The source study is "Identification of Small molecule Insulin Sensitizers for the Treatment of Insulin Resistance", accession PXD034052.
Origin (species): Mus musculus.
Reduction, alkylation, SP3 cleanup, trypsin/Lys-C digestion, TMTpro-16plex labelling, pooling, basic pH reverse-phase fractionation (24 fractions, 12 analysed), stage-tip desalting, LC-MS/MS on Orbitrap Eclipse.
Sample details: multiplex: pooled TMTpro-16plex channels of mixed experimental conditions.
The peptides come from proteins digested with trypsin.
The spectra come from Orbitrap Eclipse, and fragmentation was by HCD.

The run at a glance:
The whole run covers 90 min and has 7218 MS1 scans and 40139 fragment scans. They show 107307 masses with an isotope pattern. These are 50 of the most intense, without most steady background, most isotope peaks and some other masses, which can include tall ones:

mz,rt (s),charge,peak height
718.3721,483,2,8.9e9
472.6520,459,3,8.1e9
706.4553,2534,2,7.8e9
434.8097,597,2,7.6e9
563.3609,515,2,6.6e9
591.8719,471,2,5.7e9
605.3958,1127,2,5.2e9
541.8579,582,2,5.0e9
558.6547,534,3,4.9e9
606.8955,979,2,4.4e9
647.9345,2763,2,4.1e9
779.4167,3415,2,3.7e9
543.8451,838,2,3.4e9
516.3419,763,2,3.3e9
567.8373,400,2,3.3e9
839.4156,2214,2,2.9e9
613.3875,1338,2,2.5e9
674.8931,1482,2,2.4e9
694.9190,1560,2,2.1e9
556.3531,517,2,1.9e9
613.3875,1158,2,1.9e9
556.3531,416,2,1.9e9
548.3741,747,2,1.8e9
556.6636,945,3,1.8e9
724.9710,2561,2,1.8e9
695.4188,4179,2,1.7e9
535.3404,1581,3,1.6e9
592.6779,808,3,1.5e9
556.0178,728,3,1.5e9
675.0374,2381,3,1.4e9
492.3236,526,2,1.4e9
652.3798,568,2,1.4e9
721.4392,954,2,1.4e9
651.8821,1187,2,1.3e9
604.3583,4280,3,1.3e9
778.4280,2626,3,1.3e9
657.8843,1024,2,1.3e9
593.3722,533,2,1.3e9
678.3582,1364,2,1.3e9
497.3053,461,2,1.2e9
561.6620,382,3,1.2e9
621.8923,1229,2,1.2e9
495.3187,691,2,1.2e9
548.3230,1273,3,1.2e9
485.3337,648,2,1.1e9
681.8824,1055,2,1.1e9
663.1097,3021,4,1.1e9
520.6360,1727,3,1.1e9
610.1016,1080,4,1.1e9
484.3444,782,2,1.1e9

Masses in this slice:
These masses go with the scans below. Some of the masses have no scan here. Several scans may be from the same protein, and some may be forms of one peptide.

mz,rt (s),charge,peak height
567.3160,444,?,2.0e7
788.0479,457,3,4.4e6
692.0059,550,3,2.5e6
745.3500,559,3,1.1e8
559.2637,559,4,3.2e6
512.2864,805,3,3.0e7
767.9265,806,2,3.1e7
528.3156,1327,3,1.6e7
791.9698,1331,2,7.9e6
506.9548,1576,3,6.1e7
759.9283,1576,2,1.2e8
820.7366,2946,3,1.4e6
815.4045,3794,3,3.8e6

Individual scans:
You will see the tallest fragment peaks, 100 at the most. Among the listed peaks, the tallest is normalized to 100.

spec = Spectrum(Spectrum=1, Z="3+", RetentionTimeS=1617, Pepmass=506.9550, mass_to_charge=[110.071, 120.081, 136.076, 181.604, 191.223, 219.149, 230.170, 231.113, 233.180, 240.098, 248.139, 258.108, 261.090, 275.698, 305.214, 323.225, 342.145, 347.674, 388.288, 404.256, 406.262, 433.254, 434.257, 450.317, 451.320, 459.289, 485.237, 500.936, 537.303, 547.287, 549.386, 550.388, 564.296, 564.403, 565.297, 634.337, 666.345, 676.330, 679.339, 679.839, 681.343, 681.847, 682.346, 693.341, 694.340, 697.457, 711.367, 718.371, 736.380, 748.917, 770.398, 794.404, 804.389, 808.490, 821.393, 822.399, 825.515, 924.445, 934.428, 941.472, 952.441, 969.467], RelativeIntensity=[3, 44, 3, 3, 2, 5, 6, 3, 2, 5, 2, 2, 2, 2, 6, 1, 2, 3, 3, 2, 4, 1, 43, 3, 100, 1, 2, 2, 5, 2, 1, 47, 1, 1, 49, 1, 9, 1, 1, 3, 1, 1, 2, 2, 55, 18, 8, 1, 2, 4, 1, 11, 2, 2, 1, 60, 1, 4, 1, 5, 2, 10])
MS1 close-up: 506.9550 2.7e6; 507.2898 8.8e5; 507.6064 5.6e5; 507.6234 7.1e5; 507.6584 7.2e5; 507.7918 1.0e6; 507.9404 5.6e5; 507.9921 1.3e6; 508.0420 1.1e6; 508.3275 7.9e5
Explained peaks: y1 +K(tmtpro) 451.320, y2 +V 550.388, y2++ 275.698, y3 +F 697.457, y4 +Q 825.515, b1 +(tmtpro)-E 434.257, b2 +M 565.297, b3 +E 694.340, b4 +Q 822.399, b5 +F 969.467, y4-NH3 808.490, b2-H2O 547.287, b3-H2O 676.330, b4-H2O 804.389, b5-NH3 952.441, a1 406.262, a2 537.303, a3 666.345, a4 794.404, a5 941.472, internal-EQ-H2O 240.098, internal-EQ 258.108, internal-ME 261.090, imm F 120.081, tag ion 305.214
Best hit: (tmtpro)-EMEQFVK(tmtpro)
Confidence: firm, 99%
Protein: Testin (Tes, Q921W7)

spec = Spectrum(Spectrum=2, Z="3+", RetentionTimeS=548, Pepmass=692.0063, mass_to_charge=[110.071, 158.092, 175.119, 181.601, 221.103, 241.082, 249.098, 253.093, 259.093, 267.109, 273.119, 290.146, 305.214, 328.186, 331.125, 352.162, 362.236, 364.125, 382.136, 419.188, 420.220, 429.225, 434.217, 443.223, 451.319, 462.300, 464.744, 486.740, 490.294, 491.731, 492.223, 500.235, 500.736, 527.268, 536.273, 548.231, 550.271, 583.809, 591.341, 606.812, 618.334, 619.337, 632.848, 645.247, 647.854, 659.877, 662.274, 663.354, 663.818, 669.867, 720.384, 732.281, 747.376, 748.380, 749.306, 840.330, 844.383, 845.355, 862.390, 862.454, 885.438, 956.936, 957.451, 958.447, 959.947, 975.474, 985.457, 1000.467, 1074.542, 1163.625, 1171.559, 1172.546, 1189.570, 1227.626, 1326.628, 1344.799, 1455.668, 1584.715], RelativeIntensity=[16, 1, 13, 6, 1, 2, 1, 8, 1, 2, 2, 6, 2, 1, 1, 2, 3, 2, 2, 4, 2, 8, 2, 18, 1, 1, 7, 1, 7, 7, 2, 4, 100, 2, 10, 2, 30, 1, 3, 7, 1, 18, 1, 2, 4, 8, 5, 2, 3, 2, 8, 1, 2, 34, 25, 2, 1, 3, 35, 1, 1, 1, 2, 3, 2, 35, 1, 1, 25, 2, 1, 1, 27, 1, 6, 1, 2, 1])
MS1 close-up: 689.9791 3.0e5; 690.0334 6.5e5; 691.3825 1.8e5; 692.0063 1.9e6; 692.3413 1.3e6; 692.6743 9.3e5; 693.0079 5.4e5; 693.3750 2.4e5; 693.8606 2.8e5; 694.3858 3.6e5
Explained peaks: y1 +R 175.119, y2 +D 290.146, y3 +E 419.188, y4 +E 548.231, y5 +N 662.274, y6 +S 749.306, y7 +L 862.390, y8 +L 975.474, y9 +V 1074.542, y10 +D 1189.570, y11 +H 1326.628, y11++ 663.818, y12 +E 1455.668, y13 +E 1584.715, b1 +(tmtpro)-G 362.236, b2 +Q 490.294, b3 +E 619.337, b4 +E 748.380, b5 +H 885.438, b5++ 443.223, b6 +D 1000.467, b6++ 500.736, b7++ +V 550.271, b8++ +L 606.812, b9++ +L 663.354, y1-NH3 158.092, y2-NH3 273.119, y5-NH3 645.247, y6-NH3 732.281, y7-H2O 844.383, y8-NH3 958.447, y10-H2O 1171.559, y10-NH3 1172.546, b5-H2O++ 434.217, b6-H2O++ 491.731, b6-NH3++ 492.223, a2 462.300, a3 591.341, a4 720.384, internal-EE-H2O 241.082, internal-EH-H2O 249.098, internal-HD 253.093, internal-EE 259.093, internal-EH 267.109, internal-DVL 328.186, internal-SNE 331.125, internal-HDV 352.162, internal-EHD-H2O 364.125, internal-EHD 382.136, imm H 110.071, tag ion 305.214
Best hit: (tmtpro)-GQEEHDVLLSNEEDR
Confidence: firm, 99%
Protein: Testin (Tes, Q921W7)

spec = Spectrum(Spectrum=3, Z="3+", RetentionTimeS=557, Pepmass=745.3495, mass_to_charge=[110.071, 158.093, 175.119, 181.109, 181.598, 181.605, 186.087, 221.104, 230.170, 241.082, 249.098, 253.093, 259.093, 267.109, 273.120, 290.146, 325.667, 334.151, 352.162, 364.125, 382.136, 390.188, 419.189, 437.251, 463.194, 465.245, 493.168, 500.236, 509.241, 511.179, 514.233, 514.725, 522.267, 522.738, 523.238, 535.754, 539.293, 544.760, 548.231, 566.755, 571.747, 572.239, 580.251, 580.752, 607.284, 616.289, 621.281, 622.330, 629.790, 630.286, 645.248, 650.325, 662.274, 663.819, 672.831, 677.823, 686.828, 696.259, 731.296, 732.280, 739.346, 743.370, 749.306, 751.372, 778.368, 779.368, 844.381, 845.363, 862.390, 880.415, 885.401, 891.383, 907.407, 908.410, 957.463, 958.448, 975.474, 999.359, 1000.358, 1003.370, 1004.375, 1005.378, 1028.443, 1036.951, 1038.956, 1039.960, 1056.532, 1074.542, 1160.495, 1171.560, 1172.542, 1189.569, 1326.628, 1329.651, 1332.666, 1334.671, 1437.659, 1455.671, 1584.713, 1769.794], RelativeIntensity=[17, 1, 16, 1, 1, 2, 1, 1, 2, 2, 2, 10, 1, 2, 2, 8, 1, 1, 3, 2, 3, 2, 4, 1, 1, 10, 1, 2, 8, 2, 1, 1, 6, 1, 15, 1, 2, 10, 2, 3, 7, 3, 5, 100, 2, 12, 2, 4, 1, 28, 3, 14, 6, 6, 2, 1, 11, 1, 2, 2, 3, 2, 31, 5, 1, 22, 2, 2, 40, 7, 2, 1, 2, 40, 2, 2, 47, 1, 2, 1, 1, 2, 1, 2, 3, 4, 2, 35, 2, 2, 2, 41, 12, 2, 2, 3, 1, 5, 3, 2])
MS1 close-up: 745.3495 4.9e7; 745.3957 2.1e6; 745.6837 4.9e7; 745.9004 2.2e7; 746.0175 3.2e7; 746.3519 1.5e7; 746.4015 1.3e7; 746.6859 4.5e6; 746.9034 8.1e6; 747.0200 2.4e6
Against scan 2, the neutral mass is about 160.03 Da heavier. Shared peaks include that scan's y7, y8, y9, y10, y11, y11++, y12 and y13. Moved by the same mass, divided by the ion's charge: that scan's b1 to 522.267 (b2 here), b2 to 650.325 (b3 here), b3 to 779.368 (b4 here), b4 to 908.410 (b5 here), b5++ to 523.238 (b6++ here).
Explained peaks: y1 +R 175.119, y2 +D 290.146, y3 +E 419.189, y4 +E 548.231, y5 +N 662.274, y6 +S 749.306, y7 +L 862.390, y8 +L 975.474, y9 +V 1074.542, y10 +D 1189.569, y11 +H 1326.628, y11++ 663.819, y12 +E 1455.671, y13 +E 1584.713, y15 +GQ 1769.794, y15++ 885.401, b1 +(tmtpro)-C(cam) 465.245, b2 +G 522.267, b3 +Q 650.325, b4 +E 779.368, b5 +E 908.410, b6++ +H 523.238, b7 +D 1160.495, b7++ 580.752, b8++ +V 630.286, b9++ +L 686.828, b10++ +L 743.370, y1-NH3 158.093, y2-NH3 273.120, y5-NH3 645.248, y6-H2O 731.296, y6-NH3 732.280, y7-H2O 844.381, y7-NH3 845.363, y8-H2O 957.463, y8-NH3 958.448, y9-H2O 1056.532, y10-H2O 1171.560, y10-NH3 1172.542, y12-H2O 1437.659, b5-NH3 891.383, b6-NH3 1028.443, b6-H2O++ 514.233, b6-NH3++ 514.725, b7-H2O++ 571.747, b7-NH3++ 572.239, b8-H2O++ 621.281, b9-H2O++ 677.823, b11-NH3++ 778.368, a1 437.251, a3 622.330, a4 751.372, a5 880.415, prec-H2O+++ 739.346, internal-GQ 186.087, internal-EE-H2O 241.082, internal-EH-H2O 249.098, internal-HD 253.093, internal-EE 259.093, internal-EH 267.109, internal-HDV 352.162, internal-EHD-H2O 364.125, internal-EHD 382.136, internal-EEHD 511.179, imm H 110.071
Best hit: (tmtpro)-C(cam)GQEEHDVLLSNEEDR
Confidence: firm, 99%
Protein: Testin (Tes, Q921W7)

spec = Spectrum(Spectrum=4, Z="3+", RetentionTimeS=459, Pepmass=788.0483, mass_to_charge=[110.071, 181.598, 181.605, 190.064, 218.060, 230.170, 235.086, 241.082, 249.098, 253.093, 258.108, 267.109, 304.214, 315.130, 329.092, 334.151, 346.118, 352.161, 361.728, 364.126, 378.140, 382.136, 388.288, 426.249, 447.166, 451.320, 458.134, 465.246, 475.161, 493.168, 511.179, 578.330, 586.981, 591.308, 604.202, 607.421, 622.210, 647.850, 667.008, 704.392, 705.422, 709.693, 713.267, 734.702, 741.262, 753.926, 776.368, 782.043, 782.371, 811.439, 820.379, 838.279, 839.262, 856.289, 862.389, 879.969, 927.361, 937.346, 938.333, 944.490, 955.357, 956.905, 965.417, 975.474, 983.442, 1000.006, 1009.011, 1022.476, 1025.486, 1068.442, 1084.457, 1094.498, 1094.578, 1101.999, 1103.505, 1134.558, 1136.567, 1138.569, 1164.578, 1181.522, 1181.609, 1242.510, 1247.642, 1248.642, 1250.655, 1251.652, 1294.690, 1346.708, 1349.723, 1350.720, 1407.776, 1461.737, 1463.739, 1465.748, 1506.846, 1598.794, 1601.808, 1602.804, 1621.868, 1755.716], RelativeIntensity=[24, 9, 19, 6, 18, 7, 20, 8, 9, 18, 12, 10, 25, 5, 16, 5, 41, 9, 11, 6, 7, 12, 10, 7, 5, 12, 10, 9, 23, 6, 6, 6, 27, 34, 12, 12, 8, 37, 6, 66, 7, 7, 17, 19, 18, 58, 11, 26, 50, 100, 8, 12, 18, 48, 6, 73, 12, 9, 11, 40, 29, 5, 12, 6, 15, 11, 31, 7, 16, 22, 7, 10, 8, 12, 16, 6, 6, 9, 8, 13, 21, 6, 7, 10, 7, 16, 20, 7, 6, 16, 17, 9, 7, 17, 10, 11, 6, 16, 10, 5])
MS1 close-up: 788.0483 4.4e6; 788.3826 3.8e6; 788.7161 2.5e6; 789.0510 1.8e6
Explained peaks: y1 +K(tmtpro) 451.320, y2 +R 607.421, y2++ 304.214, y3++ +D 361.728, y4++ +E 426.249, y6 +NE 1094.578, y7 +S 1181.609, y7++ 591.308, y8 +L 1294.690, y8++ 647.850, y9 +L 1407.776, y9++ 704.392, y10 +V 1506.846, y10++ 753.926, y11 +D 1621.868, y11++ 811.439, y12++ +H 879.969, y13++ +E 944.490, y14++ +E 1009.011, y16+++ +GQ 734.702, b2 +C(cam)G 218.060, b3 +Q 346.118, b4 +E 475.161, b5 +E 604.202, b6 +H 741.262, b7 +D 856.289, b8 +V 955.357, b9 +L 1068.442, b10 +L 1181.522, b15 1755.716, y3-NH3 705.422, y7-NH3 1164.578, y14-H2O++ 1000.006, b3-NH3 329.092, b4-NH3 458.134, b7-H2O 838.279, b7-NH3 839.262, b8-H2O 937.346, b8-NH3 938.333, a2 190.064, a4 447.166, a6 713.267, a8 927.361, prec-H2O+++ 782.043, prec-NH3+++ 782.371, internal-EH-H2O 249.098, internal-HD 253.093, internal-QE 258.108, internal-EH 267.109, internal-GQE 315.130, internal-HDV 352.161, internal-EHD-H2O 364.126, internal-EHD 382.136, internal-HDVL 465.246, internal-EEHD 511.179, imm H 110.071
Best hit: C(cam)GQEEHDVLLSNEEDRK(tmtpro)
Confidence: firm, 99%
Protein: Testin (Tes, Q921W7)

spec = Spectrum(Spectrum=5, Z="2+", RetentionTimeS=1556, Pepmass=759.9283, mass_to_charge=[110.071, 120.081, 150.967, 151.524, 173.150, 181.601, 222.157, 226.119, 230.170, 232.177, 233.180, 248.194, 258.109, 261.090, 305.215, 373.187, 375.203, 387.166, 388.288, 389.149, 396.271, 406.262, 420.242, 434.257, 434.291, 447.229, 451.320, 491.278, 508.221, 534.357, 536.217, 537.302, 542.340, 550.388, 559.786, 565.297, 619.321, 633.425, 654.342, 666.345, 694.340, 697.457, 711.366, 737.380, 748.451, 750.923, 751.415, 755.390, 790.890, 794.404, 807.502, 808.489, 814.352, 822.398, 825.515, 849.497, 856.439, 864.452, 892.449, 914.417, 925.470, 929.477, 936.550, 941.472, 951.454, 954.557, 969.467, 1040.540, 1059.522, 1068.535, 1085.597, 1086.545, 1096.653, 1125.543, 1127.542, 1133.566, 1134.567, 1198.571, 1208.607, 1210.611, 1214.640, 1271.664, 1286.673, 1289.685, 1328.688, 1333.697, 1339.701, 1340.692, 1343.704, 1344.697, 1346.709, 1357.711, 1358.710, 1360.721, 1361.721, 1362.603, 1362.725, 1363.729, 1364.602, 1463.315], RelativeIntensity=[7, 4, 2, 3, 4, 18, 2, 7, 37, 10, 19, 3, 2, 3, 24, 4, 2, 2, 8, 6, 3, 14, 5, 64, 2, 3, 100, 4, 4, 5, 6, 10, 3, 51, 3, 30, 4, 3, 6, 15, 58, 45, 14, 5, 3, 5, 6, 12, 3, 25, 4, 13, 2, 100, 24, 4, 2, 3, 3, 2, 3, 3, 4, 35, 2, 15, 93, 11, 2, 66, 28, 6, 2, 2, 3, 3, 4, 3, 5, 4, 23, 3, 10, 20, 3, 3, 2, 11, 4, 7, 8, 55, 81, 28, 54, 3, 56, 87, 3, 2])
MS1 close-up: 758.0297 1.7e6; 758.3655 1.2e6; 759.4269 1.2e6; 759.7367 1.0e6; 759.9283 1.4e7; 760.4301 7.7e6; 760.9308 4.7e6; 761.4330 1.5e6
Same neutral mass as scan 1, in a different charge state. Recurring here: that scan's b2, b3, b4, b5, y1, y2, y3 and y4.
Explained peaks: y1 +K(tmtpro) 451.320, y2 +V 550.388, y3 +F 697.457, y4 +Q 825.515, y5 +E 954.557, y6 +M 1085.597, b1 +(tmtpro)-E 434.257, b2 +M 565.297, b3 +E 694.340, b4 +Q 822.398, b5 +F 969.467, b6 +V 1068.535, y1-NH3 434.291, y4-H2O 807.502, y4-NH3 808.489, y5-H2O 936.550, b5-H2O 951.454, a1 406.262, a2 537.302, a3 666.345, a4 794.404, a5 941.472, a6 1040.540, prec-H2O++ 750.923, prec-NH3++ 751.415, internal-EQ 258.109, internal-ME 261.090, internal-QFV 375.203, internal-MEQ 389.149, internal-MEQF 536.217, imm F 120.081, tag ion 305.215
Best hit: (tmtpro)-EMEQFVK(tmtpro)
Confidence: firm, 99%
Protein: Testin (Tes, Q921W7)

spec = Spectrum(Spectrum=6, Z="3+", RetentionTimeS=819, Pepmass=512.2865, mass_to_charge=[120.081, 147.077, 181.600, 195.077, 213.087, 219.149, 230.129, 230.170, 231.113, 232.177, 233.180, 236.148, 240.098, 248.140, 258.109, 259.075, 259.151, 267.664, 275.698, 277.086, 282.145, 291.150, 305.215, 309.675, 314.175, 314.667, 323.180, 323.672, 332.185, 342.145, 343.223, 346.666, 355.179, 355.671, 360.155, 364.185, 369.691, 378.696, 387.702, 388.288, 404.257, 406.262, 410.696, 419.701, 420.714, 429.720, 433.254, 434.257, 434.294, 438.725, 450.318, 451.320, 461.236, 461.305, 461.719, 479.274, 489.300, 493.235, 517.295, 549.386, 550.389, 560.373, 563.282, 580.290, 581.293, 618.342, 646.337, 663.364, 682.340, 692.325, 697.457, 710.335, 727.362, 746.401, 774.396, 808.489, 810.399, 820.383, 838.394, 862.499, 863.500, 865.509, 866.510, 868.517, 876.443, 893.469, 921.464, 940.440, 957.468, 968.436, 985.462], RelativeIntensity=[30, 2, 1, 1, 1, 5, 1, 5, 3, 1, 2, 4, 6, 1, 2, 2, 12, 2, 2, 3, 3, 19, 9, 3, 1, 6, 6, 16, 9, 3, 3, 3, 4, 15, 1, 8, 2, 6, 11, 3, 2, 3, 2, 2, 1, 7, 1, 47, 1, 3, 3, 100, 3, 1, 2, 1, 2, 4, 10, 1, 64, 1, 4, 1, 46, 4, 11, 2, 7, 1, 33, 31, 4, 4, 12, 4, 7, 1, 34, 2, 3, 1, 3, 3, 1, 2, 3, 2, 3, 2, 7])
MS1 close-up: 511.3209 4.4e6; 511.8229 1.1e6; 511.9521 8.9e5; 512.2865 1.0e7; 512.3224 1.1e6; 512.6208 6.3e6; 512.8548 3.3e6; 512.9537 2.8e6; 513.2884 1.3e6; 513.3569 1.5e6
Against scan 1, the neutral mass is about 15.99 Da heavier. Recurring here: that scan's b1, y1, y2, y2++ and y3. Shifted by that mass: scan 1's b2 to 581.293, b3 to 710.335, b4 to 838.394, b5 to 985.462.
Explained peaks: y1 +K(tmtpro) 451.320, y2 +V 550.389, y2++ 275.698, y3 +F 697.457, b1 +(tmtpro)-E 434.257, b2 +M(ox) 581.293, b3 +E 710.335, b4 +Q 838.394, b5 +F 985.462, y1-NH3 434.294, y4-NH3 808.489, b2-CH4SO 517.295, b2-H2O 563.282, b3-CH4SO 646.337, b3-H2O 692.325, b4-CH4SO 774.396, b4-H2O 820.383, b5-CH4SO 921.464, b5-NH3 968.436, a1 406.262, a3 682.340, a4 810.399, a5 957.468, internal-EQ-H2O 240.098, internal-EQ 258.109, internal-M(ox)E-H2O 259.075, internal-M(ox)E 277.086, imm F 120.081, tag ion 305.215
Best hit: (tmtpro)-EM(ox)EQFVK(tmtpro)
Confidence: firm, 99%
Protein: Testin (Tes, Q921W7)

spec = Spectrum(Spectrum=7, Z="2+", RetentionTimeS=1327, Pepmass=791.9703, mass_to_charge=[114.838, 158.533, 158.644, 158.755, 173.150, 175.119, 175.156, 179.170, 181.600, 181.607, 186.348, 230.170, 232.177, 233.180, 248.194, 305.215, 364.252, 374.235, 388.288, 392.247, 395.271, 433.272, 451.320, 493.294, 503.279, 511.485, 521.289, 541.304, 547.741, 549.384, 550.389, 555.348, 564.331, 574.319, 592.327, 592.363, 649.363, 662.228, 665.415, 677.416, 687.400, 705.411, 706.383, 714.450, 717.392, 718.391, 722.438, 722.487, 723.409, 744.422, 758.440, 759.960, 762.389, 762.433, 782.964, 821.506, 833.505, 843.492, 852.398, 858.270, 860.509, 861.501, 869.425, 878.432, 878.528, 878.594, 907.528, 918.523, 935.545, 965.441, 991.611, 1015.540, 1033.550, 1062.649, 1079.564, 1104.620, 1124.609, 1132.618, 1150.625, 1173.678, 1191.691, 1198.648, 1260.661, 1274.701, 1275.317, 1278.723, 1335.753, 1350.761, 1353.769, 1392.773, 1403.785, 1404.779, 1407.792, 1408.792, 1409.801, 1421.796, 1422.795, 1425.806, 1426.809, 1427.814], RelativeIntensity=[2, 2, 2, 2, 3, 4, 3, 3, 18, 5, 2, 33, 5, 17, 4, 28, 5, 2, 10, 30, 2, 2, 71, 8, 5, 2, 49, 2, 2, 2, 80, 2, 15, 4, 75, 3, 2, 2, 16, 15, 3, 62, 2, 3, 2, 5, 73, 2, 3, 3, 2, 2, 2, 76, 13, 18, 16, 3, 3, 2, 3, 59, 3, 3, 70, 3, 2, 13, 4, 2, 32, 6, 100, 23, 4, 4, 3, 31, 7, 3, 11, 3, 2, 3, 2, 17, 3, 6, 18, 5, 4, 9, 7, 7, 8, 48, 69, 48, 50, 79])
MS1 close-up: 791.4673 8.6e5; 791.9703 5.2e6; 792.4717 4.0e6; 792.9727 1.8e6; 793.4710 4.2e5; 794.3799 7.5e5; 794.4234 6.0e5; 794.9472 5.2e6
Explained peaks: y1 +K(tmtpro) 451.320, y2 +V 550.389, y3 +D 665.415, y4 +G 722.438, y5 +V 821.506, y6 +G 878.528, y7 +L 991.611, y8 +A 1062.649, y9 +E 1191.691, b1 +(tmtpro)-S 392.247, b2 +E 521.289, b3 +A 592.327, b4 +L 705.411, b5 +G 762.433, b6 +V 861.501, b7 +G 918.523, b8 +D 1033.550, b9 +V 1132.618, y6-H2O 860.509, y9-H2O 1173.678, b2-H2O 503.279, b3-H2O 574.319, b4-H2O 687.400, b5-H2O 744.422, b6-H2O 843.492, b8-H2O 1015.540, a1 364.252, a2 493.294, a3 564.331, a4 677.416, a6 833.505, a9 1104.620, prec-H2O++ 782.964, tag ion 305.215
Best hit: (tmtpro)-SEALGVGDVK(tmtpro)
Confidence: firm, 99%
Protein: Testin (Tes, Q921W7)

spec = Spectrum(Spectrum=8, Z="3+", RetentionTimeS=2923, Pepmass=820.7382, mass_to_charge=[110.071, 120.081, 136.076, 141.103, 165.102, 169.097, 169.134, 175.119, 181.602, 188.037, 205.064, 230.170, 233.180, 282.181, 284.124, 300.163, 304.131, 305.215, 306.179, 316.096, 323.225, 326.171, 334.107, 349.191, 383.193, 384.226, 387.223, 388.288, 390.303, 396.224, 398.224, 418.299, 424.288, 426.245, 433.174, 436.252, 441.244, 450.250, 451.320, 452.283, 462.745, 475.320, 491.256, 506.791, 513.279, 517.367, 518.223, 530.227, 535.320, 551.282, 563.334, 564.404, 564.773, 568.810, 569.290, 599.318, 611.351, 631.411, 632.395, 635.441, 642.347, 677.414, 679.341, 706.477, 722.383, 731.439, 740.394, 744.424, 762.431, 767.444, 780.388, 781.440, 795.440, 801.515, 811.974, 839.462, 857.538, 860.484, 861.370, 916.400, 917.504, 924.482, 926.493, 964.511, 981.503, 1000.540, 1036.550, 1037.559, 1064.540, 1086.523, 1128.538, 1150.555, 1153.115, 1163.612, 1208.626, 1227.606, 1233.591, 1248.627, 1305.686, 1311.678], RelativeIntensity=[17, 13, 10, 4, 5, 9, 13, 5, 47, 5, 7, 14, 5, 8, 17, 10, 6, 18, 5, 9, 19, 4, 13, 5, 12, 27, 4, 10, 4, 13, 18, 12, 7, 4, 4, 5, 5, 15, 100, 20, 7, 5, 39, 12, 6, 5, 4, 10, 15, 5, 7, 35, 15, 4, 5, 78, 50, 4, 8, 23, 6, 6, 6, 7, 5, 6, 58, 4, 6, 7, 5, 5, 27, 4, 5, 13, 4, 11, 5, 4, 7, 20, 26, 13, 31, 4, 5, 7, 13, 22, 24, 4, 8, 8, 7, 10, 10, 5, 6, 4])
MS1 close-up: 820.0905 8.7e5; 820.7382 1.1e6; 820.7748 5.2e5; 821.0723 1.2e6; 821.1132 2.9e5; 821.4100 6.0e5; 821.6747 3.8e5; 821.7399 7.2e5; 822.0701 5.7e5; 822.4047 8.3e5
Explained peaks: y1 +K(tmtpro) 451.320, y2 +C(cam) 611.351, y2++ 306.179, y3 +E 740.394, y4 +V 839.462, y5 +S 926.493, y6 +C(cam) 1086.523, y7 +F 1233.591, b1 +(tmtpro)-F 452.283, b2 +M(ox) 599.318, b4 +PV 795.440, b5 +E 924.482, b6 +G 981.503, b7 +M(ox) 1128.538, b8 +V 1227.606, y3-H2O 722.383, b2-CH4SO 535.320, b4-CH4SO 731.439, b5-CH4SO 860.484, b6-CH4SO 917.504, b7-CH4SO 1064.540, b8-CH4SO 1163.612, a1 424.288, a4 767.444, internal-GM(ox) 205.064, internal-GM(ox)V 304.131, internal-EGM(ox)-H2O 316.096, internal-PVE 326.171, internal-EGM(ox) 334.107, internal-PVEG 383.193, internal-VEGM(ox) 433.174, internal-PVEGM(ox) 530.227, imm F 120.081, tag ion 305.215
Best hit: (tmtpro)-FM(ox)PVEGM(ox)VFC(cam)SVEC(cam)K(tmtpro)
Confidence: firm, 99%
Protein: Testin (Tes, Q921W7)

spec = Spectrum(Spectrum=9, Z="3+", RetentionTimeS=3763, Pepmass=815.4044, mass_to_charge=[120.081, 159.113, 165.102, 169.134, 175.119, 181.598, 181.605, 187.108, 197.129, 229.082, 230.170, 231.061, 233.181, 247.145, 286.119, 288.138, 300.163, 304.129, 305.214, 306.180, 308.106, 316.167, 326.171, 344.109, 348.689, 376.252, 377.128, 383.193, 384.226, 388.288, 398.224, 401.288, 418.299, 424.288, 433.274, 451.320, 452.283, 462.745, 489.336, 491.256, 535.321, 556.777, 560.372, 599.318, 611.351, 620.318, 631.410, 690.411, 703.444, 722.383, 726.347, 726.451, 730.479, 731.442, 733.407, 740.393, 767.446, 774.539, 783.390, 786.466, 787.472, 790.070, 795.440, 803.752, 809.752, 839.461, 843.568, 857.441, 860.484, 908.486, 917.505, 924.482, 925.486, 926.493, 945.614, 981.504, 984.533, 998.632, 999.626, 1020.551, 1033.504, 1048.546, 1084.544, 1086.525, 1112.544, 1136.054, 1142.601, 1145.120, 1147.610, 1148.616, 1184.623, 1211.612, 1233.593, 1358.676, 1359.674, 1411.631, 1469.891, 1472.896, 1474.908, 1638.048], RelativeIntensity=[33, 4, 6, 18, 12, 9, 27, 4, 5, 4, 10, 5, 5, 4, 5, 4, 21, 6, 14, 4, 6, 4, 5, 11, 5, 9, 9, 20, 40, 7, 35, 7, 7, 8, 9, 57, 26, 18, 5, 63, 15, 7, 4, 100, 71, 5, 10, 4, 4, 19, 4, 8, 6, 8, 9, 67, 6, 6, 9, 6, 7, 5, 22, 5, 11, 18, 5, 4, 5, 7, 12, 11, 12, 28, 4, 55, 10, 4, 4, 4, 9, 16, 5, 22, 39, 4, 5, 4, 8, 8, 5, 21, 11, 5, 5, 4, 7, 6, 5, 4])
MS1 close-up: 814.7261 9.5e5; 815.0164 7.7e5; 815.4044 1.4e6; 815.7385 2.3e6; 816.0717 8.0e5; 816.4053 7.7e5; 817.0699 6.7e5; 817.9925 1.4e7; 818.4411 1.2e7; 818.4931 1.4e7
Against scan 8, this peptide measures about 16.00 Da lighter. Recurring here: scan 8's y1, y2, y2++, y3, y4, y5, y6 and y7. Moved by the same mass: that scan's b7 to 1112.544, b8 to 1211.612.
Explained peaks: y1 +K(tmtpro) 451.320, y2 +C(cam) 611.351, y2++ 306.180, y3 +E 740.393, y4 +V 839.461, y5 +S 926.493, y6 +C(cam) 1086.525, y7 +F 1233.593, b1 +(tmtpro)-F 452.283, b2 +M(ox) 599.318, b4 +PV 795.440, b5 +E 924.482, b6 +G 981.504, b7 +M 1112.544, b8 +V 1211.612, b9 +F 1358.676, y3-H2O 722.383, y5-H2O 908.486, b2-CH4SO 535.321, b4-CH4SO 731.442, b5-CH4SO 860.484, b6-CH4SO 917.505, b7-CH4SO 1048.546, b8-CH4SO 1147.610, a1 424.288, a4 767.446, a7 1084.544, internal-SV-CO 159.113, internal-PV-CO 169.134, internal-SV 187.108, internal-PV 197.129, internal-VF 247.145, internal-GMV 288.138, internal-FC(cam) 308.106, internal-PVE 326.171, internal-PVEG 383.193, imm F 120.081, tag ion 305.214, b5 isotope 925.486, b8-CH4SO isotope 1148.616, b9 isotope 1359.674
Best hit: (tmtpro)-FM(ox)PVEGMVFC(cam)SVEC(cam)K(tmtpro)
Confidence: firm, 99%
Protein: Testin (Tes, Q921W7)

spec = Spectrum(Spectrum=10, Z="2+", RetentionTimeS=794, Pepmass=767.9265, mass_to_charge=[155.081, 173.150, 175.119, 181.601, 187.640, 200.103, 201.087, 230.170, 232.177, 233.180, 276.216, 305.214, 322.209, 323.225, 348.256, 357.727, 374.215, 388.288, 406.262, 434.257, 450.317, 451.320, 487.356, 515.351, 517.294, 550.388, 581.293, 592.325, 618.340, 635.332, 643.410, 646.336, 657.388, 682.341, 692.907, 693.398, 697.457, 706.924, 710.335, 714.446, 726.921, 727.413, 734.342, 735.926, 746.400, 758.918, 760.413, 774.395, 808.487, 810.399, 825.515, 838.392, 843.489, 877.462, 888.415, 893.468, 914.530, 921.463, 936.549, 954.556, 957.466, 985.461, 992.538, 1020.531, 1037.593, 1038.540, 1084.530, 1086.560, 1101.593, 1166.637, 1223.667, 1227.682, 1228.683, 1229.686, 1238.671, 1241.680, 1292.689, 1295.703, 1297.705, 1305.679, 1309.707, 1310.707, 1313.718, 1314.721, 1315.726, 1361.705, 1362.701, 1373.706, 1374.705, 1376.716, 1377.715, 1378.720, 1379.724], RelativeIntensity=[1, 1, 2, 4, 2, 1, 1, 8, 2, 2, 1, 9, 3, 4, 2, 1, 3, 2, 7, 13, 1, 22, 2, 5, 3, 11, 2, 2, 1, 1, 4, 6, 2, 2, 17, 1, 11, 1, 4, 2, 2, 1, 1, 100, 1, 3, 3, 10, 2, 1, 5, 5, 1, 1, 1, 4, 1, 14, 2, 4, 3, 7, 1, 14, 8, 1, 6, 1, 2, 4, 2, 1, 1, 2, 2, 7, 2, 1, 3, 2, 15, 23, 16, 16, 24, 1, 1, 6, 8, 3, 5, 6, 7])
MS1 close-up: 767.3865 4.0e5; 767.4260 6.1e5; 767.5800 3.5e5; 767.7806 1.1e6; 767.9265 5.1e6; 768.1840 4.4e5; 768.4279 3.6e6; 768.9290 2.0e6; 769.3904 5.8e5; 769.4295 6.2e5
Same neutral mass as scan 6, in a different charge state and at about the same time. Recurring here: scan 6's b1, b2, b3, b4, b5, y1, y2 and y3.
Explained peaks: y1 +K(tmtpro) 451.320, y2 +V 550.388, y3 +F 697.457, y4 +Q 825.515, y5 +E 954.556, y6 +M(ox) 1101.593, b1 +(tmtpro)-E 434.257, b2 +M(ox) 581.293, b3 +E 710.335, b4 +Q 838.392, b5 +F 985.461, b6 +V 1084.530, y4-NH3 808.487, y5-H2O 936.549, y6-CH4SO 1037.593, b2-CH4SO 517.294, b3-CH4SO 646.336, b4-CH4SO 774.395, b5-CH4SO 921.463, b6-CH4SO 1020.531, a1 406.262, a3 682.341, a4 810.399, a5 957.466, prec-CH4SO++ 735.926, prec-H2O++ 758.918, tag ion 305.214
Best hit: (tmtpro)-EM(ox)EQFVK(tmtpro)
Confidence: firm, 99%
Protein: Testin (Tes, Q921W7)

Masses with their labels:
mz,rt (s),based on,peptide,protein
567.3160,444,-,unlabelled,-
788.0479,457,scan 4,C(cam)GQEEHDVLLSNEEDRK(tmtpro),Tes
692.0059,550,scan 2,(tmtpro)-GQEEHDVLLSNEEDR,Tes
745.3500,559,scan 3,(tmtpro)-C(cam)GQEEHDVLLSNEEDR,Tes
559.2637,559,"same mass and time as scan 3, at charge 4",(tmtpro)-C(cam)GQEEHDVLLSNEEDR,Tes
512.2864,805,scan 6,(tmtpro)-EM(ox)EQFVK(tmtpro),Tes
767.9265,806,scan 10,(tmtpro)-EM(ox)EQFVK(tmtpro),Tes
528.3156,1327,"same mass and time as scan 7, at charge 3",(tmtpro)-SEALGVGDVK(tmtpro),Tes
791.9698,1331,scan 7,(tmtpro)-SEALGVGDVK(tmtpro),Tes
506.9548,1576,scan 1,(tmtpro)-EMEQFVK(tmtpro),Tes
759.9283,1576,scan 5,(tmtpro)-EMEQFVK(tmtpro),Tes
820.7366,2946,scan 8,(tmtpro)-FM(ox)PVEGM(ox)VFC(cam)SVEC(cam)K(tmtpro),Tes
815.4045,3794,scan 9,(tmtpro)-FM(ox)PVEGMVFC(cam)SVEC(cam)K(tmtpro),Tes

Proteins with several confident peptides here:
- Scans 1, 2, 3, 4, 5, 6, 7, 8, 9 and 10: 6 peptides of Testin (Tes, Q921W7). These scans cover residues 46-62, 174-180, 184-193 and 401-415 of its 419 residues.